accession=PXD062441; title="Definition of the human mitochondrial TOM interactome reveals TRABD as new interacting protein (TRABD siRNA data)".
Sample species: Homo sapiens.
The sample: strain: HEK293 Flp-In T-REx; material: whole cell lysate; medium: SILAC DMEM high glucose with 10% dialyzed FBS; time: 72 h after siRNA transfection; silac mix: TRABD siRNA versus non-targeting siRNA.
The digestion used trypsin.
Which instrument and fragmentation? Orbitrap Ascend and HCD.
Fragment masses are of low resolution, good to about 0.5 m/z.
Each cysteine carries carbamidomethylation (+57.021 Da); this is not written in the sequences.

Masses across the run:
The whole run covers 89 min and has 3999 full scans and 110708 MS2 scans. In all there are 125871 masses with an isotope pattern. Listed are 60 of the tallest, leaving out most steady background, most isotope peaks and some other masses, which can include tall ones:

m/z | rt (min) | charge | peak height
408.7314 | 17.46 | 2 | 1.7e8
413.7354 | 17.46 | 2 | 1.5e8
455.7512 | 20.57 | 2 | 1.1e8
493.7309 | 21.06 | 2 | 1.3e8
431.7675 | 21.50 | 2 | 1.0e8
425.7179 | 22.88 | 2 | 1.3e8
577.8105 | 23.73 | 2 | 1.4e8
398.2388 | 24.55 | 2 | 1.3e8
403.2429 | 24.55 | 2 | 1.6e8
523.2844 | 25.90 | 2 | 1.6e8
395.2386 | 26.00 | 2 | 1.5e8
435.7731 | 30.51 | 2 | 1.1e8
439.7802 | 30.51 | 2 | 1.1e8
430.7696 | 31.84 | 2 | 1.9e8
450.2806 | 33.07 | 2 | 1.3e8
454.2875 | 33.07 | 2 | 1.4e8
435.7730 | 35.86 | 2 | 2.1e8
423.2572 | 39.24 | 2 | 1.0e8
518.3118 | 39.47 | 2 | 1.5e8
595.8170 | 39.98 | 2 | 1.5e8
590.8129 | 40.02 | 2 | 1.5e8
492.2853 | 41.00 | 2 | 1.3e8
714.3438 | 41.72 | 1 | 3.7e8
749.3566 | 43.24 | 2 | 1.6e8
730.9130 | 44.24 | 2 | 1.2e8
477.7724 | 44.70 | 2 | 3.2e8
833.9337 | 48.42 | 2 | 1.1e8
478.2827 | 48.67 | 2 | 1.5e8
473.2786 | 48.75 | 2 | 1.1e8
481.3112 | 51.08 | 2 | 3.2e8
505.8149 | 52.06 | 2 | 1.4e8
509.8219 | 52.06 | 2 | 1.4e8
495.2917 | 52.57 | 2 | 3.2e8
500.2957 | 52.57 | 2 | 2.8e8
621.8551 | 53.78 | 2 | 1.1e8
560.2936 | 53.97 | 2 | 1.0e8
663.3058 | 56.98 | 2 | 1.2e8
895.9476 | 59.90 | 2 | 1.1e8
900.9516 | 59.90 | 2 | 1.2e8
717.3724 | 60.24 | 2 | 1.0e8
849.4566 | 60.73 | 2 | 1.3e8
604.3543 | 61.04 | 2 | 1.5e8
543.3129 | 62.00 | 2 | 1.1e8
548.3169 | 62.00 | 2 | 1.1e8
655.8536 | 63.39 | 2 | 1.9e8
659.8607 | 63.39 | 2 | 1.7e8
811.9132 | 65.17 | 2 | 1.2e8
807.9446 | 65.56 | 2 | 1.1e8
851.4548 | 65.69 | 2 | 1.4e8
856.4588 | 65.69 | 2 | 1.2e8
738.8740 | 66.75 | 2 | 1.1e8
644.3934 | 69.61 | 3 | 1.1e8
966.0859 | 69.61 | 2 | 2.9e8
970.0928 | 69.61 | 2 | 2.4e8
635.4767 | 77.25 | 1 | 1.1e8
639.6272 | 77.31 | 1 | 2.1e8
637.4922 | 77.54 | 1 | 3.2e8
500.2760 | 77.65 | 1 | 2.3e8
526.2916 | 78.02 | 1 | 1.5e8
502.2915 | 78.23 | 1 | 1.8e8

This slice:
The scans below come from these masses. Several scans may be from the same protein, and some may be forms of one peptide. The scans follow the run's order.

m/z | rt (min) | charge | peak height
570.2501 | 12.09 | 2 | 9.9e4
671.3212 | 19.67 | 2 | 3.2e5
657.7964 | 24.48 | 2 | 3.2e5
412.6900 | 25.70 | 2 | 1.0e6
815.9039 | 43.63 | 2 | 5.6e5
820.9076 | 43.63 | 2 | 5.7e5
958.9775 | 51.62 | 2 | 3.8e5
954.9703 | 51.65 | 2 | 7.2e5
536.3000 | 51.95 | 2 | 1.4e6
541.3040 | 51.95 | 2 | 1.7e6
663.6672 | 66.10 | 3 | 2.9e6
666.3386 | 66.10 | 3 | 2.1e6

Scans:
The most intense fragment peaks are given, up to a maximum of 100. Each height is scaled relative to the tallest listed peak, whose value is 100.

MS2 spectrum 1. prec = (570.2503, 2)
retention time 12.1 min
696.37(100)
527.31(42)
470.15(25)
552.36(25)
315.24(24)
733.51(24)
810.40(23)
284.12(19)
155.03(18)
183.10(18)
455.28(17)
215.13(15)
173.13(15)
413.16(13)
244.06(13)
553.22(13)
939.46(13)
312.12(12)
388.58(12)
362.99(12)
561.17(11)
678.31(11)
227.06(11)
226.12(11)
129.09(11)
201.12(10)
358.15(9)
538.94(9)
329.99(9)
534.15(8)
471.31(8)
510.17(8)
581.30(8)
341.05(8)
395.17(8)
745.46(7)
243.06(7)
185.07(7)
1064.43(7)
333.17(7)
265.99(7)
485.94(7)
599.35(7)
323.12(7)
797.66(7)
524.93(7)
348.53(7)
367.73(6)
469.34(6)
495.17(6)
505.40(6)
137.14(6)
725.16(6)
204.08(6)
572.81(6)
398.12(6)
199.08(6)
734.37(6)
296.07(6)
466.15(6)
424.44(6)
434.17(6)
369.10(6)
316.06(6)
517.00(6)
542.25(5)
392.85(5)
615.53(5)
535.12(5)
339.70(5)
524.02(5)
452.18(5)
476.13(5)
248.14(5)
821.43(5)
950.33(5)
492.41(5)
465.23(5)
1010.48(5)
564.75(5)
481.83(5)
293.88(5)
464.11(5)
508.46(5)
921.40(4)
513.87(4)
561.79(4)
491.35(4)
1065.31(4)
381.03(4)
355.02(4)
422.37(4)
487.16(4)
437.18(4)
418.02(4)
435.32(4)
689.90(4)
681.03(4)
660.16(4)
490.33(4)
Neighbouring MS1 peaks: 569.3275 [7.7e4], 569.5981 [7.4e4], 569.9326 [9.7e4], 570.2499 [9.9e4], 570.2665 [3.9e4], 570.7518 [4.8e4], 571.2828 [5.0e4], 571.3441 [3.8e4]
Likeliest peptide: EAENPEGEEK[Label:13C(6)15N(2)] (prob. 99%)
Protein: Hepatoma-derived growth factor (HDGF, P51858)
What each peak is:
- y(1)+, 155.03
- a(2)+, 173.13
- b(2)-H2O+, 183.10
- b(2)+, 201.12
- y(2)+, 284.12
- b(3)-H2O+, 312.12
- b(3)+, 329.99
- y(3)-H2O+, 395.17
- y(3)+, 413.16
- y(4)-H2O+, 452.18
- y(4)+, 470.15
- y(4)+ 13C, 471.31
- p-H2O++, 561.17
- y(5)-H2O+, 581.30
- y(6)-H2O+, 678.31
- y(6)+, 696.37
- y(7)+, 810.40
- y(8)-H2O+, 921.40
- y(8)+, 939.46
- y(9)+, 1010.48

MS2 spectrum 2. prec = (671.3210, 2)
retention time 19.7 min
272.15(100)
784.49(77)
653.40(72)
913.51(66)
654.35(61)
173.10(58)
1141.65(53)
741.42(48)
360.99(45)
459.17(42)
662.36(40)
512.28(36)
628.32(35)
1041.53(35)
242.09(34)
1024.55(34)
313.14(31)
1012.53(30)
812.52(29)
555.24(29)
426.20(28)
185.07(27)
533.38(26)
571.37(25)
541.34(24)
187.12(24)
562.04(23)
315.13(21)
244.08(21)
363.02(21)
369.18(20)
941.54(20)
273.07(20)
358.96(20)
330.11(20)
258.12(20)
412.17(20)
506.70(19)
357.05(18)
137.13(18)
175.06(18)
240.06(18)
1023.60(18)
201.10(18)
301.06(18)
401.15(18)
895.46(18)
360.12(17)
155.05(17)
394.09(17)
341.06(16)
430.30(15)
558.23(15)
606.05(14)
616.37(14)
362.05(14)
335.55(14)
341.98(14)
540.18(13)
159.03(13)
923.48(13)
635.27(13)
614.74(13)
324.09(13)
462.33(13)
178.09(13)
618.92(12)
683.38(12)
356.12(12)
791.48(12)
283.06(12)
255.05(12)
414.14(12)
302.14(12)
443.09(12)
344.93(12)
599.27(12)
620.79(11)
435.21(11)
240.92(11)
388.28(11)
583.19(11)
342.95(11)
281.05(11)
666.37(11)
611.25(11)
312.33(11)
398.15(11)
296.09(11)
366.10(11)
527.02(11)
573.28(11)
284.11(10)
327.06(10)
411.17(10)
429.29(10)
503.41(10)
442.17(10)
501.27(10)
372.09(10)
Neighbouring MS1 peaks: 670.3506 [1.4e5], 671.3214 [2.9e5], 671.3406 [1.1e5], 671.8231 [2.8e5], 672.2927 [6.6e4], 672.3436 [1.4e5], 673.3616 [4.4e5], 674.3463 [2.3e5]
Likeliest peptide: GGGEQETQELASK[Label:13C(6)15N(2)] (prob. 99%)
Protein: Transcriptional regulator protein Pur-beta (PURB, Q96QR8)
What each peak is:
- y(1)+, 155.05
- y(2)+, 242.09
- b(4)-H2O+, 283.06
- y(3)-NH3+, 296.09
- b(4)+, 301.06
- y(3)+, 313.14
- a(5)+, 401.15
- b(5)-H2O+, 411.17
- b(5)-NH3+, 412.17
- y(4)+, 426.20
- b(6)-H2O+, 540.18
- y(5)+, 555.24
- b(6)+, 558.23
- p-H2O++, 662.36
- y(6)+, 683.38
- y(7)+, 784.49
- y(8)-H2O+, 895.46
- y(8)+, 913.51
- y(9)+, 1041.53

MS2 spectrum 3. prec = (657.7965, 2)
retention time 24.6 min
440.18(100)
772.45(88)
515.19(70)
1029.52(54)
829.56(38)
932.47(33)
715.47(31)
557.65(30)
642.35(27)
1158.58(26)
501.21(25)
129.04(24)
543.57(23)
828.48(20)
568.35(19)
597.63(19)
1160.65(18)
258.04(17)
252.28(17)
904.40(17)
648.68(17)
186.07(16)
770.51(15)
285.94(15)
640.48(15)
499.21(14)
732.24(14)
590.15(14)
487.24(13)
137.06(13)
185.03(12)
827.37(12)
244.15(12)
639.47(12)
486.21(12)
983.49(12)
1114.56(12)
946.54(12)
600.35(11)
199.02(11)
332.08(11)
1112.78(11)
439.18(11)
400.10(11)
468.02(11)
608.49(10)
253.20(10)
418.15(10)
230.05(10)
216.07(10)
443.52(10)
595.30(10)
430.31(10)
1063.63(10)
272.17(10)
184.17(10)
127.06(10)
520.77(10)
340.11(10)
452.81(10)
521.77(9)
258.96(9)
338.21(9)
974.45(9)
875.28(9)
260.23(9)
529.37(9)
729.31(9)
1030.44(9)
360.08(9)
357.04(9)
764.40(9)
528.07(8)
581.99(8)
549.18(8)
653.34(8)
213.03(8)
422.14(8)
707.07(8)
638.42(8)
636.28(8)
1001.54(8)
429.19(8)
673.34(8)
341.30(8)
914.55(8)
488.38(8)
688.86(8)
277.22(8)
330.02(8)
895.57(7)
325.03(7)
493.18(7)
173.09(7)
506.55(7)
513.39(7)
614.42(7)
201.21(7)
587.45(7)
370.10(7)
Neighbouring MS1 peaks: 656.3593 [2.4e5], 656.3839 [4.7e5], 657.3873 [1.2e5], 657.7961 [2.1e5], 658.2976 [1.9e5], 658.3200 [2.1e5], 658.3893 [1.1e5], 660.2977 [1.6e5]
Likeliest peptide: GGGGGPCGFQPASR[Label:13C(6)15N(4)] (prob. 99%)
Protein: Transcriptional regulator protein Pur-beta (PURB, Q96QR8)
What each peak is:
- y(1)+, 185.03
- a(4)+, 201.21
- y(2)+, 272.17
- y(4)+, 440.18
- y(9)++, 515.19
- y(5)+, 568.35
- b(8)+, 600.35
- y(6)+, 715.47
- b(9)-H2O+, 729.31
- y(7)+, 772.45
- y(8)-H2O+, 914.55
- y(8)+, 932.47
- y(9)+, 1029.52
- y(9)+ 13C, 1030.44

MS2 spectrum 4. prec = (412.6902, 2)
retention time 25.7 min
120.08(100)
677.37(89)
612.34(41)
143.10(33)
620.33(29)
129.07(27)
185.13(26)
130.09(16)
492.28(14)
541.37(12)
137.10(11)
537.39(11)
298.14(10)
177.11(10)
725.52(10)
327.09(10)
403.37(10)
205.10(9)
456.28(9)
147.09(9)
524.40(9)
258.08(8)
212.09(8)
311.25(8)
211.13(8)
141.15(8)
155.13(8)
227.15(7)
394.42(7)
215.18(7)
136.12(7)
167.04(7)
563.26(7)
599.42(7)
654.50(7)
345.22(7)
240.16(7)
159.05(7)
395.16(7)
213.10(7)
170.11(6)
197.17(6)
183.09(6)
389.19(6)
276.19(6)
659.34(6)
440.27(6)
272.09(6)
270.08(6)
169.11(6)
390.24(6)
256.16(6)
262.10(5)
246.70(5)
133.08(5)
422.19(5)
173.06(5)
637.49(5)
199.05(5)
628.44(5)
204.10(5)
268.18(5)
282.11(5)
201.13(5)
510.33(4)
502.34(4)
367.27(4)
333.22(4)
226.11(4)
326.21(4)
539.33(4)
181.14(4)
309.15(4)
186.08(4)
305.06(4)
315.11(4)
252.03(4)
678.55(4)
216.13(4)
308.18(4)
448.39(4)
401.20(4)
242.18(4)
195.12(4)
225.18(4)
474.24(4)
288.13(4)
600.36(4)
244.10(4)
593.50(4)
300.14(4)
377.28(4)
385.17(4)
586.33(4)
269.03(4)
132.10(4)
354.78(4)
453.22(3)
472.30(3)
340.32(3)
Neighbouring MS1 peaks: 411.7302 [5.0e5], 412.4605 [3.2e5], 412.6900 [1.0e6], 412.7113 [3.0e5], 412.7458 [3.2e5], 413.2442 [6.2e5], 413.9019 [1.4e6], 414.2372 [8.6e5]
Likeliest peptide: FGGAFCR[Label:13C(6)15N(4)] (prob. 99%)
Protein: Transcriptional regulator protein Pur-beta (PURB, Q96QR8)
What each peak is:
- a(2)+, 177.11
- y(1)+, 185.13
- b(2)+, 205.10
- b(3)-H2O+, 244.10
- b(3)+, 262.10
- y(2)-H2O+, 327.09
- b(4)+, 333.22
- y(2)+, 345.22
- y(3)-H2O+, 474.24
- y(3)+, 492.28
- y(4)+, 563.26
- a(6)+, 612.34
- y(5)+, 620.33
- y(6)+, 677.37
- y(6)+ 13C, 678.55

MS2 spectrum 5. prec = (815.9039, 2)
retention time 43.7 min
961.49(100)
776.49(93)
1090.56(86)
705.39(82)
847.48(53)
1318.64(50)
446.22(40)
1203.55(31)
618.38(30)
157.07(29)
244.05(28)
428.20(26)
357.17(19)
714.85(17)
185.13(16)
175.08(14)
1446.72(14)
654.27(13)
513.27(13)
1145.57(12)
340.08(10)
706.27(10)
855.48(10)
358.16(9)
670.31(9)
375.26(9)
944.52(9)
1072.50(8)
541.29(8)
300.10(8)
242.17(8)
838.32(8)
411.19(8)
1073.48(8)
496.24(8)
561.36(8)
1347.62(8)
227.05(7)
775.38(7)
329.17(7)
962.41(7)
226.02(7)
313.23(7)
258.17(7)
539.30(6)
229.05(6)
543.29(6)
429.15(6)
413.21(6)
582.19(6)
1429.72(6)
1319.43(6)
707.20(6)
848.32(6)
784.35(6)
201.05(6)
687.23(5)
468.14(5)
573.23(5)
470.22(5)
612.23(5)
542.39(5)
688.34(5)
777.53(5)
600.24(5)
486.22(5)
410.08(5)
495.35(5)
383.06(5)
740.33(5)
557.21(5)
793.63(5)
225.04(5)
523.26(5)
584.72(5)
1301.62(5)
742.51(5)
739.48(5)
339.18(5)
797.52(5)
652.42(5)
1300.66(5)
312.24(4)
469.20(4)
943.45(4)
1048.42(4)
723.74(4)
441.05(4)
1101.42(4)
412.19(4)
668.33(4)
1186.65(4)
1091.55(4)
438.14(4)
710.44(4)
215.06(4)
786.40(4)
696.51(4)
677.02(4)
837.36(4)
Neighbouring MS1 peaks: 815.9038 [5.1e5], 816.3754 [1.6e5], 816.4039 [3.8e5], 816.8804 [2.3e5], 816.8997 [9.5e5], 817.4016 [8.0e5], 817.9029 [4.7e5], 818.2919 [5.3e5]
Likeliest peptide: ALQDLENAASGDATVR (prob. 99%)
Protein: Regulation of nuclear pre-mRNA domain-containing protein 1B (RPRD1B, Q9NQG5)
What each peak is:
- a(2)+ or y(1)-H2O+, 157.07
- y(1)+, 175.08
- b(2)+, 185.13
- b(3)+, 313.23
- y(3)-H2O+, 357.17
- y(3)+, 375.26
- b(4)-NH3+, 411.19
- b(4)+, 428.20
- b(4)+ 13C, 429.15
- y(4)+, 446.22
- a(5)+, 513.27
- b(5)-H2O+, 523.26
- b(5)+, 541.29
- y(5)-H2O+, 543.29
- y(5)+, 561.36
- y(6)-H2O+, 600.24
- y(6)+, 618.38
- b(6)-H2O+, 652.42
- b(6)+, 670.31
- y(7)+, 705.39
- y(7)+ 13C, 706.27
- y(14)-H2O++, 714.85
- y(8)+, 776.49
- y(8)+ 13C, 777.53
- b(7)+, 784.35
- b(8)-H2O+, 837.36
- b(8)-NH3+, 838.32
- y(9)+, 847.48
- y(9)+ 13C, 848.32
- b(8)+, 855.48
- y(10)-H2O+, 943.45
- y(10)-NH3+, 944.52
- y(10)+, 961.49
- y(10)+ 13C, 962.41
- y(11)-H2O+, 1072.50
- y(11)+, 1090.56
- y(11)+ 13C, 1091.55
- y(12)-NH3+, 1186.65
- y(12)+, 1203.55
- y(13)-H2O+, 1300.66
- y(13)-NH3+, 1301.62
- y(13)+, 1318.64
- y(14)-NH3+, 1429.72
- y(14)+, 1446.72

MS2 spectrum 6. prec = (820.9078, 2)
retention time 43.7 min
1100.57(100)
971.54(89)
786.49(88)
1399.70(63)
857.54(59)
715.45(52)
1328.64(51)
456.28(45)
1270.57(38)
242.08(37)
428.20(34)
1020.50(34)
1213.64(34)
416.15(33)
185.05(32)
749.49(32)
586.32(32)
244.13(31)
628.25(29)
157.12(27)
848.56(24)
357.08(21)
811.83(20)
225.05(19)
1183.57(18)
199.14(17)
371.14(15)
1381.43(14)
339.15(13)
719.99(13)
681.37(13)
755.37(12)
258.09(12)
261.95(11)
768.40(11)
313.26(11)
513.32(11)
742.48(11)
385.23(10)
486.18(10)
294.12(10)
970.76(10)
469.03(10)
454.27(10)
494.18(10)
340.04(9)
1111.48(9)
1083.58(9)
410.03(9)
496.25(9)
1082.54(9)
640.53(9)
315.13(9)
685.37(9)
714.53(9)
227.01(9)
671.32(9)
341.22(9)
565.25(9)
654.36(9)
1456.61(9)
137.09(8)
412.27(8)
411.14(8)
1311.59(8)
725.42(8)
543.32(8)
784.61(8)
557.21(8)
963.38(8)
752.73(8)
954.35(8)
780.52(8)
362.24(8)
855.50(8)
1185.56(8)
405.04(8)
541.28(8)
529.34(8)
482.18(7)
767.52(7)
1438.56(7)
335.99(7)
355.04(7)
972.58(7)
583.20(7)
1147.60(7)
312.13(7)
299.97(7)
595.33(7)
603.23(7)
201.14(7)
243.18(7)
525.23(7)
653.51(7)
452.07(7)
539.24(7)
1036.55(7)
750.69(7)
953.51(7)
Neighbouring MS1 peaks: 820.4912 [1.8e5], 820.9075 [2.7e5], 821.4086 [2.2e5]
Compared with scan 5, this peptide measures about 10.01 Da heavier. Recurring here: that scan's b(3)+, b(4)+, b(5)+, b(7)+ and b(8)+. Shifted by that mass: that scan's y(3)+ to 385.23, y(4)+ to 456.28, y(6)+ to 628.25, y(7)+ to 715.45, y(8)+ to 786.49.
Likeliest peptide: ALQDLENAASGDATVR[Label:13C(6)15N(4)] (prob. 99%)
Protein: Regulation of nuclear pre-mRNA domain-containing protein 1B (RPRD1B, Q9NQG5)
What each peak is:
- a(2)+, 157.12
- y(1)+ or b(2)+, 185.05
- b(3)+, 313.26
- y(3)+, 385.23
- b(4)-H2O+, 410.03
- b(4)+, 428.20
- y(4)+, 456.28
- y(10)++, 486.18
- a(5)+, 513.32
- b(5)+, 541.28
- y(6)+, 628.25
- b(6)-NH3+, 653.51
- y(7)+, 715.45
- b(7)-NH3+, 767.52
- y(8)-H2O+, 768.40
- b(7)+, 784.61
- y(8)+, 786.49
- p-H2O++, 811.83
- b(8)+, 855.50
- y(9)+, 857.54
- y(10)-H2O+, 953.51
- y(10)-NH3+, 954.35
- y(10)+, 971.54
- y(10)+ 13C, 972.58
- y(11)-H2O+, 1082.54
- y(11)-NH3+, 1083.58
- y(11)+, 1100.57
- b(12)+, 1185.56
- y(12)+, 1213.64
- y(13)-NH3+, 1311.59
- y(13)+, 1328.64
- y(14)+ or b(15)+, 1456.61

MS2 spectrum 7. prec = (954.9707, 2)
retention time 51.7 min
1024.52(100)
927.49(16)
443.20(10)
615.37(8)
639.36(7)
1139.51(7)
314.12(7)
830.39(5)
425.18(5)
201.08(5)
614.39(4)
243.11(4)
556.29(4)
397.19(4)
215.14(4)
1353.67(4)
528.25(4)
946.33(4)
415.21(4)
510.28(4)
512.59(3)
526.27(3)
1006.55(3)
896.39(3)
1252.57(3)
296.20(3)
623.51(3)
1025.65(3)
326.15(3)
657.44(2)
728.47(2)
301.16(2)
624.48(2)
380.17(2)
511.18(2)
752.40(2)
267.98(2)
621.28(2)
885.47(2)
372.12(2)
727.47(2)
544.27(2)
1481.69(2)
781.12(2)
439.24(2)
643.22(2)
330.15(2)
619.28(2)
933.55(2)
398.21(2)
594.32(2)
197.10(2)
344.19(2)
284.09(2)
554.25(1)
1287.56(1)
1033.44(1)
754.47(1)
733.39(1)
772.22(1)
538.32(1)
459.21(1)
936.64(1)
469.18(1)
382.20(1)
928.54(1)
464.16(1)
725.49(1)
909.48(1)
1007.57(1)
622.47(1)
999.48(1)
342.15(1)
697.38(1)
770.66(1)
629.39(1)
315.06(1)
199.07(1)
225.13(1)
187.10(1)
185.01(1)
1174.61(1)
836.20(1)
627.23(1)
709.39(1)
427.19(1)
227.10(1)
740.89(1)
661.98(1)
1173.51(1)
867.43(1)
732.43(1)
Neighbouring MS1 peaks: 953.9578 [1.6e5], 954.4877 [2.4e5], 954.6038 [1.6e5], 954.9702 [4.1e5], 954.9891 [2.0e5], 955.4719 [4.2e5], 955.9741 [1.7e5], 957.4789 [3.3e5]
Likeliest peptide: ELAEITLDPPPNCSAGPK (prob. 99%)
Protein: Ubiquitin-conjugating enzyme E2 E2 (UBE2E2, Q96LR5) (or a close relative)
What each peak is:
- a(2)+, 215.14
- b(2)+, 243.11
- b(3)-H2O+, 296.20
- y(3)+, 301.16
- b(3)+, 314.12
- a(4)+, 415.21
- b(4)-H2O+, 425.18
- b(4)+, 443.20
- a(5)+, 528.25
- b(5)+, 556.29
- b(6)-H2O+, 639.36
- b(6)+, 657.44
- y(8)+, 830.39
- y(9)+, 927.49
- y(9)+ 13C, 928.54
- y(10)-H2O+, 1006.55
- y(10)-H2O+ 13C, 1007.57
- y(10)+, 1024.52
- y(10)+ 13C, 1025.65
- y(11)+, 1139.51
- y(12)+, 1252.57
- y(13)+, 1353.67

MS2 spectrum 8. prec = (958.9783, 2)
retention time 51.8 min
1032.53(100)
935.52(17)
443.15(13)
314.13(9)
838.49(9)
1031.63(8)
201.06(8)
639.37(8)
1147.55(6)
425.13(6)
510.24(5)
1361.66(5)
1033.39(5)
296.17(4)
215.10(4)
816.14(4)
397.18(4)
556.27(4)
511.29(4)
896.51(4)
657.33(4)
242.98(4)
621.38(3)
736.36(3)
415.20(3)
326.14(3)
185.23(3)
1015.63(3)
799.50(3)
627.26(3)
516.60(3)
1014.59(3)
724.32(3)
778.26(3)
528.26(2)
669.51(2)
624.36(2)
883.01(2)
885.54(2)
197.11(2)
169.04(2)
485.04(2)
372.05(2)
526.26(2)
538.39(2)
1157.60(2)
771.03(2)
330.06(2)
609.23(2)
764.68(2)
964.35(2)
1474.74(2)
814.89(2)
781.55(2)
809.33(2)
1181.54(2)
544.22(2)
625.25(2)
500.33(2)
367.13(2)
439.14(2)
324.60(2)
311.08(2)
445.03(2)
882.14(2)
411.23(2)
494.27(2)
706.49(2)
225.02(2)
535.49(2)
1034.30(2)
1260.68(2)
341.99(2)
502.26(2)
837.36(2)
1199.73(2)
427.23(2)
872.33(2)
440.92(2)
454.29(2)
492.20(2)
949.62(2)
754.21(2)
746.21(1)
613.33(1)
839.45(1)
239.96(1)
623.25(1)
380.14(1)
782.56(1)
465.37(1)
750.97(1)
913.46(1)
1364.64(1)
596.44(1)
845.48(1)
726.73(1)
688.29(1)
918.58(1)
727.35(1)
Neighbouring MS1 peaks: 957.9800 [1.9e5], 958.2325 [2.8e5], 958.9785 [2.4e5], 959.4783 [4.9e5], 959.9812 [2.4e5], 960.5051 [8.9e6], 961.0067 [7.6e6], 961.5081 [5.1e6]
Against scan 7, the neutral mass is about 8.02 Da heavier. The peaks in common include scan 7's b(2)+, b(3)+, b(4)+, b(5)+ and b(6)+. Moved by the same mass: scan 7's y(8)+ to 838.49, y(9)+ to 935.52, y(10)+ to 1032.53, y(11)+ to 1147.55, y(13)+ to 1361.66.
Likeliest peptide: ELAEITLDPPPNCSAGPK[Label:13C(6)15N(2)] (prob. 99%)
Protein: Ubiquitin-conjugating enzyme E2 E2 (UBE2E2, Q96LR5) (or a close relative)
What each peak is:
- a(2)+, 215.10
- b(2)+, 242.98
- b(3)-H2O+, 296.17
- b(3)+, 314.13
- a(4)+, 415.20
- b(4)-H2O+, 425.13
- b(4)+, 443.15
- a(5)+, 528.26
- b(5)+, 556.27
- y(6)+, 627.26
- b(6)-H2O+, 639.37
- b(6)+, 657.33
- y(7)-NH3+, 724.32
- y(8)+, 838.49
- y(8)+ 13C, 839.45
- b(8)+, 885.54
- y(9)+, 935.52
- y(10)-H2O+, 1014.59
- y(10)+, 1032.53
- y(10)+ 13C, 1033.39
- y(11)+, 1147.55
- y(13)+, 1361.66

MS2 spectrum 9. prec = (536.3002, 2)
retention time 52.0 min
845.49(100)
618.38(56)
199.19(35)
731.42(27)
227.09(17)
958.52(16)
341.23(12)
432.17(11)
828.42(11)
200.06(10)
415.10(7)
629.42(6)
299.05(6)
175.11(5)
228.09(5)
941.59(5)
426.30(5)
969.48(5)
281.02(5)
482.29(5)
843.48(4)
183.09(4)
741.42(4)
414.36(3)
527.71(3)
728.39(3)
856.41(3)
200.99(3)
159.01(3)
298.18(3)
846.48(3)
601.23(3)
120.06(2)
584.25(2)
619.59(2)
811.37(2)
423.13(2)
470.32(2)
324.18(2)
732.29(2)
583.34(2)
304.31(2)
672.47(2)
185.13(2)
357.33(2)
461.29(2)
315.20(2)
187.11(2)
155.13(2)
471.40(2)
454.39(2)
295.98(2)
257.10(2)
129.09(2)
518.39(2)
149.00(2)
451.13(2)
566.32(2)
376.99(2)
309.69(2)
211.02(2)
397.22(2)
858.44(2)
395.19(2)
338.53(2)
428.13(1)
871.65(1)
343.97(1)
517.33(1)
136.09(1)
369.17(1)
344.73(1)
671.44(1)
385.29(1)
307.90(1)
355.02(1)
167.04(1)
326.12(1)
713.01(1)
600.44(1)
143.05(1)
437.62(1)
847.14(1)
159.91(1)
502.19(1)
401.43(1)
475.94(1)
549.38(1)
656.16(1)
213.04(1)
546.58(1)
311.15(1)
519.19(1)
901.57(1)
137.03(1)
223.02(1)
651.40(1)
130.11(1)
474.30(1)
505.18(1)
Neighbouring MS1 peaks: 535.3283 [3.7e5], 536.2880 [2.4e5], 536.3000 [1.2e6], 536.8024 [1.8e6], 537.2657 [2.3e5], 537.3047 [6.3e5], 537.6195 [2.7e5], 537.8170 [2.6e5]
Likeliest peptide: LLNIWQER (prob. 99%)
Protein: Regulation of nuclear pre-mRNA domain-containing protein 1B (RPRD1B, Q9NQG5)
What each peak is:
- immonium W, 159.01
- y(1)+, 175.11
- a(2)+, 199.19
- b(2)+, 227.09
- y(2)+, 304.31
- b(3)-NH3+, 324.18
- b(3)+, 341.23
- a(4)+, 426.30
- y(3)+, 432.17
- y(4)-NH3+, 601.23
- y(4)+, 618.38
- y(5)+, 731.42
- y(5)+ 13C, 732.29
- y(6)-NH3+, 828.42
- y(6)+, 845.49
- y(6)+ 13C, 846.48
- y(7)-NH3+, 941.59
- y(7)+, 958.52

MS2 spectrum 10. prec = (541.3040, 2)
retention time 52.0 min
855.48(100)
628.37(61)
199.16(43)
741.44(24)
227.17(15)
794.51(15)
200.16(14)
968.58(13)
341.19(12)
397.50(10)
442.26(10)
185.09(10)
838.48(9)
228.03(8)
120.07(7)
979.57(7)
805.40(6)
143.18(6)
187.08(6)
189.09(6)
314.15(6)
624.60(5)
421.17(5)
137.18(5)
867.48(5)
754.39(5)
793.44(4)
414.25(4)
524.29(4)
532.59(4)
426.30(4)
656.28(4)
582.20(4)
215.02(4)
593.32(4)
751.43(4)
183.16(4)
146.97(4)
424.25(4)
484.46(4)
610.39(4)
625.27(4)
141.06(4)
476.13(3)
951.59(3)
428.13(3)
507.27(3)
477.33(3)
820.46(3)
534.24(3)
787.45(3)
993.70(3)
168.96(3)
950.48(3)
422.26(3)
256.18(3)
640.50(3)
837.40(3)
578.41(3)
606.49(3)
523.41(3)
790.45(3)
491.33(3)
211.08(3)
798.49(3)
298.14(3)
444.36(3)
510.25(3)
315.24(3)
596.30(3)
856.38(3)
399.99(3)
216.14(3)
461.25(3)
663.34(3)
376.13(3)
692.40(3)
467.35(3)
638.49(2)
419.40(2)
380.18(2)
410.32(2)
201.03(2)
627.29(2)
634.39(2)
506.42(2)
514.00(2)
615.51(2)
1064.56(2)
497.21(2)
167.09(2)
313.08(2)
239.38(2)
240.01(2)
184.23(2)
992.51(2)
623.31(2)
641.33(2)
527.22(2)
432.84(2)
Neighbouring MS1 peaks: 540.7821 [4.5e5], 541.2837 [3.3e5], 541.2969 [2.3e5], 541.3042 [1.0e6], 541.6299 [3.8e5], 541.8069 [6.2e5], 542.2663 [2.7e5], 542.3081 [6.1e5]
Compared with scan 9, the neutral mass is about 10.01 Da heavier. The peaks in common include that scan's b(2)+ and b(3)+. Shifted by that mass: that scan's y(1)+ to 185.09, y(2)+ to 314.15, y(3)+ to 442.26, y(4)+ to 628.37, y(5)+ to 741.44.
Likeliest peptide: LLNIWQER[Label:13C(6)15N(4)] (prob. 99%)
Protein: Regulation of nuclear pre-mRNA domain-containing protein 1B (RPRD1B, Q9NQG5)
What each peak is:
- y(1)+, 185.09
- a(2)+, 199.16
- b(2)+, 227.17
- y(2)+, 314.15
- b(3)+, 341.19
- y(3)-H2O+, 424.25
- y(3)+, 442.26
- y(4)+, 628.37
- b(5)+, 640.50
- y(5)+, 741.44
- b(6)-NH3+, 751.43
- y(6)-NH3+, 838.48
- y(6)+, 855.48
- y(6)+ 13C, 856.38
- y(7)+, 968.58

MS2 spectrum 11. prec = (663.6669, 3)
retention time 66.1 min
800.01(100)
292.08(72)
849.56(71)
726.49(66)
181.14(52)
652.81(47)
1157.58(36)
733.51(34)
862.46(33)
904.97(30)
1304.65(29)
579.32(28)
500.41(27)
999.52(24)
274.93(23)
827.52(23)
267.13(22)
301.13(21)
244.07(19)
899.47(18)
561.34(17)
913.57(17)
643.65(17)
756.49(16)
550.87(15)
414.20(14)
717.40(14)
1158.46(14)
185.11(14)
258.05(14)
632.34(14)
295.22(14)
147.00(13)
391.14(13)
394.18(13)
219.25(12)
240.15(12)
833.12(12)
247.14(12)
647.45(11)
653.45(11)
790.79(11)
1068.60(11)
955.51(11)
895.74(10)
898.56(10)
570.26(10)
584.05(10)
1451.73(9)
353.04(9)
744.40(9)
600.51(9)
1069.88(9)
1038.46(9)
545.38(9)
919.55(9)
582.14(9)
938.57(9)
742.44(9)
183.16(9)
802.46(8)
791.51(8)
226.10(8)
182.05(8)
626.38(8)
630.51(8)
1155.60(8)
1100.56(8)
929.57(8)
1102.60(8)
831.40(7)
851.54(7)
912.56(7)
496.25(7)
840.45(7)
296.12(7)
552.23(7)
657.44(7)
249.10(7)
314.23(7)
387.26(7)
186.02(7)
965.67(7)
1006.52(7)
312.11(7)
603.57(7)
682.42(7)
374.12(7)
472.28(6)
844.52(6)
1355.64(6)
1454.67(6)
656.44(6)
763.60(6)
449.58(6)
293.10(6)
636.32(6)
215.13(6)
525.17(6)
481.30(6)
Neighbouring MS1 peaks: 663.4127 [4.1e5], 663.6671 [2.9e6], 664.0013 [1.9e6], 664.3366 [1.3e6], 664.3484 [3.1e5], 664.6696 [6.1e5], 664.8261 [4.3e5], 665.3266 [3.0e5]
Likeliest peptide: YQVFFFGTHETAFLGPK (prob. 99%)
Protein: Hepatoma-derived growth factor (HDGF, P51858)
What each peak is:
- y(1)+, 147.00
- y(2)-H2O+, 226.10
- y(2)+, 244.07
- b(2)+, 292.08
- y(3)+, 301.13
- b(3)-NH3+, 374.12
- b(3)+, 391.14
- y(4)+, 414.20
- y(9)++, 500.41
- y(10)++, 550.87
- y(5)+, 561.34
- y(11)++, 579.32
- y(6)+, 632.34
- y(12)++, 652.81
- y(13)-H2O++, 717.40
- y(13)++, 726.49
- y(7)+, 733.51
- y(14)++, 800.01
- y(15)-H2O++, 840.45
- y(8)-H2O+, 844.52
- y(15)++, 849.56
- y(8)+, 862.46
- y(9)+, 999.52
- y(10)+, 1100.56
- y(11)+, 1157.58
- y(11)+ 13C, 1158.46
- y(12)+, 1304.65
- y(13)+, 1451.73

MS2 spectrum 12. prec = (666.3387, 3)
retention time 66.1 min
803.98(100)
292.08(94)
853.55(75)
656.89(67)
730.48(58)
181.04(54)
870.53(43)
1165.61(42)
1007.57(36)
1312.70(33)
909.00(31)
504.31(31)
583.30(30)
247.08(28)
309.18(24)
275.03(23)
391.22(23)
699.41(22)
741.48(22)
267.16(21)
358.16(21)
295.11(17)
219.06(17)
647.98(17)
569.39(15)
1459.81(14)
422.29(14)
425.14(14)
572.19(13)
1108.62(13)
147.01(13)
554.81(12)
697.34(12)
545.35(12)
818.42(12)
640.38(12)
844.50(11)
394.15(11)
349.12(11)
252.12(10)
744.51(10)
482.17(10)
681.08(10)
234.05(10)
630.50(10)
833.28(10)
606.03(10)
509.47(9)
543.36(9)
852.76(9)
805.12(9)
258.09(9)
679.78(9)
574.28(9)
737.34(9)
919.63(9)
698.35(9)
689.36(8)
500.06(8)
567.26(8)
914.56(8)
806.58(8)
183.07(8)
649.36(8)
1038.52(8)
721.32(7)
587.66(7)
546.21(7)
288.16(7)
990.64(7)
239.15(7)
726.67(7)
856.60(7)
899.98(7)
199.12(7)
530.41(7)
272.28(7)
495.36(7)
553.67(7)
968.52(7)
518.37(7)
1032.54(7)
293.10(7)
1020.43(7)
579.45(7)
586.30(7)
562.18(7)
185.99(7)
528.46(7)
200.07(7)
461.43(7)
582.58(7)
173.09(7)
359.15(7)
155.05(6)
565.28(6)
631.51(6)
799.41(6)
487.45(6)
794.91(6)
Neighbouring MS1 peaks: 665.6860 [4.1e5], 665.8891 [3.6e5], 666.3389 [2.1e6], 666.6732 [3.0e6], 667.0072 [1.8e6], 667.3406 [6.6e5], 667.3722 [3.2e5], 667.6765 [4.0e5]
Against scan 11, this peptide measures about 8.02 Da heavier. Recurring here: scan 11's b(2)+ and b(3)+. Shifted by that mass: that scan's y(2)+ to 252.12, y(3)+ to 309.18, y(4)+ to 422.29, y(5)+ to 569.39, y(6)+ to 640.38.
Likeliest peptide: YQVFFFGTHETAFLGPK[Label:13C(6)15N(2)] (prob. 99%)
Protein: Hepatoma-derived growth factor (HDGF, P51858)
What each peak is:
- y(2)+, 252.12
- b(2)-NH3+, 275.03
- b(2)+, 292.08
- y(3)+, 309.18
- b(3)+, 391.22
- y(4)+, 422.29
- y(9)-H2O++, 495.36
- y(9)++, 504.31
- y(10)++, 554.81
- y(5)+, 569.39
- y(11)++, 583.30
- y(6)+, 640.38
- y(12)-H2O++, 647.98
- y(12)++, 656.89
- b(11)++, 679.78
- y(13)++, 730.48
- y(7)+, 741.48
- y(14)-H2O++, 794.91
- y(14)++, 803.98
- y(15)++, 853.55
- y(8)+, 870.53
- y(9)+, 1007.57
- y(10)+, 1108.62
- y(11)+, 1165.61
- y(12)+, 1312.70
- y(13)+, 1459.81

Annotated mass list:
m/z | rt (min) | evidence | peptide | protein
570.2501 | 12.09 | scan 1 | EAENPEGEEK[Label:13C(6)15N(2)] | HDGF
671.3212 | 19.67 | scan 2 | GGGEQETQELASK[Label:13C(6)15N(2)] | PURB
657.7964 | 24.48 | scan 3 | GGGGGPCGFQPASR[Label:13C(6)15N(4)] | PURB
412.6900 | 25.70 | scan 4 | FGGAFCR[Label:13C(6)15N(4)] | PURB
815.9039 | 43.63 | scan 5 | ALQDLENAASGDATVR | RPRD1B
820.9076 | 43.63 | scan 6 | ALQDLENAASGDATVR[Label:13C(6)15N(4)] | RPRD1B
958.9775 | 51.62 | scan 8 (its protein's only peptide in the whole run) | ELAEITLDPPPNCSAGPK[Label:13C(6)15N(2)] | UBE2E2 (or a close relative) (rests on one peptide)
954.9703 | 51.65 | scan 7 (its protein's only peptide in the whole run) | ELAEITLDPPPNCSAGPK | UBE2E2 (or a close relative) (rests on one peptide)
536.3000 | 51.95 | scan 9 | LLNIWQER | RPRD1B
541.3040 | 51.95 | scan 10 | LLNIWQER[Label:13C(6)15N(4)] | RPRD1B
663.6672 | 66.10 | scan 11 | YQVFFFGTHETAFLGPK | HDGF
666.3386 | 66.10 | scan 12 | YQVFFFGTHETAFLGPK[Label:13C(6)15N(2)] | HDGF

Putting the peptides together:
- Scans 1, 11 and 12: 2 peptides of Hepatoma-derived growth factor (HDGF, P51858). These scans cover residues 45-61 and 171-180 of its 240 residues.
- Scans 2, 3 and 4: 3 peptides of Transcriptional regulator protein Pur-beta (PURB, Q96QR8). These scans cover residues 11-37 and 268-274 of its 312 residues.
- Scans 5, 6, 9 and 10: 2 peptides of Regulation of nuclear pre-mRNA domain-containing protein 1B (RPRD1B, Q9NQG5). These scans cover residues 107-114 and 183-198 of its 326 residues.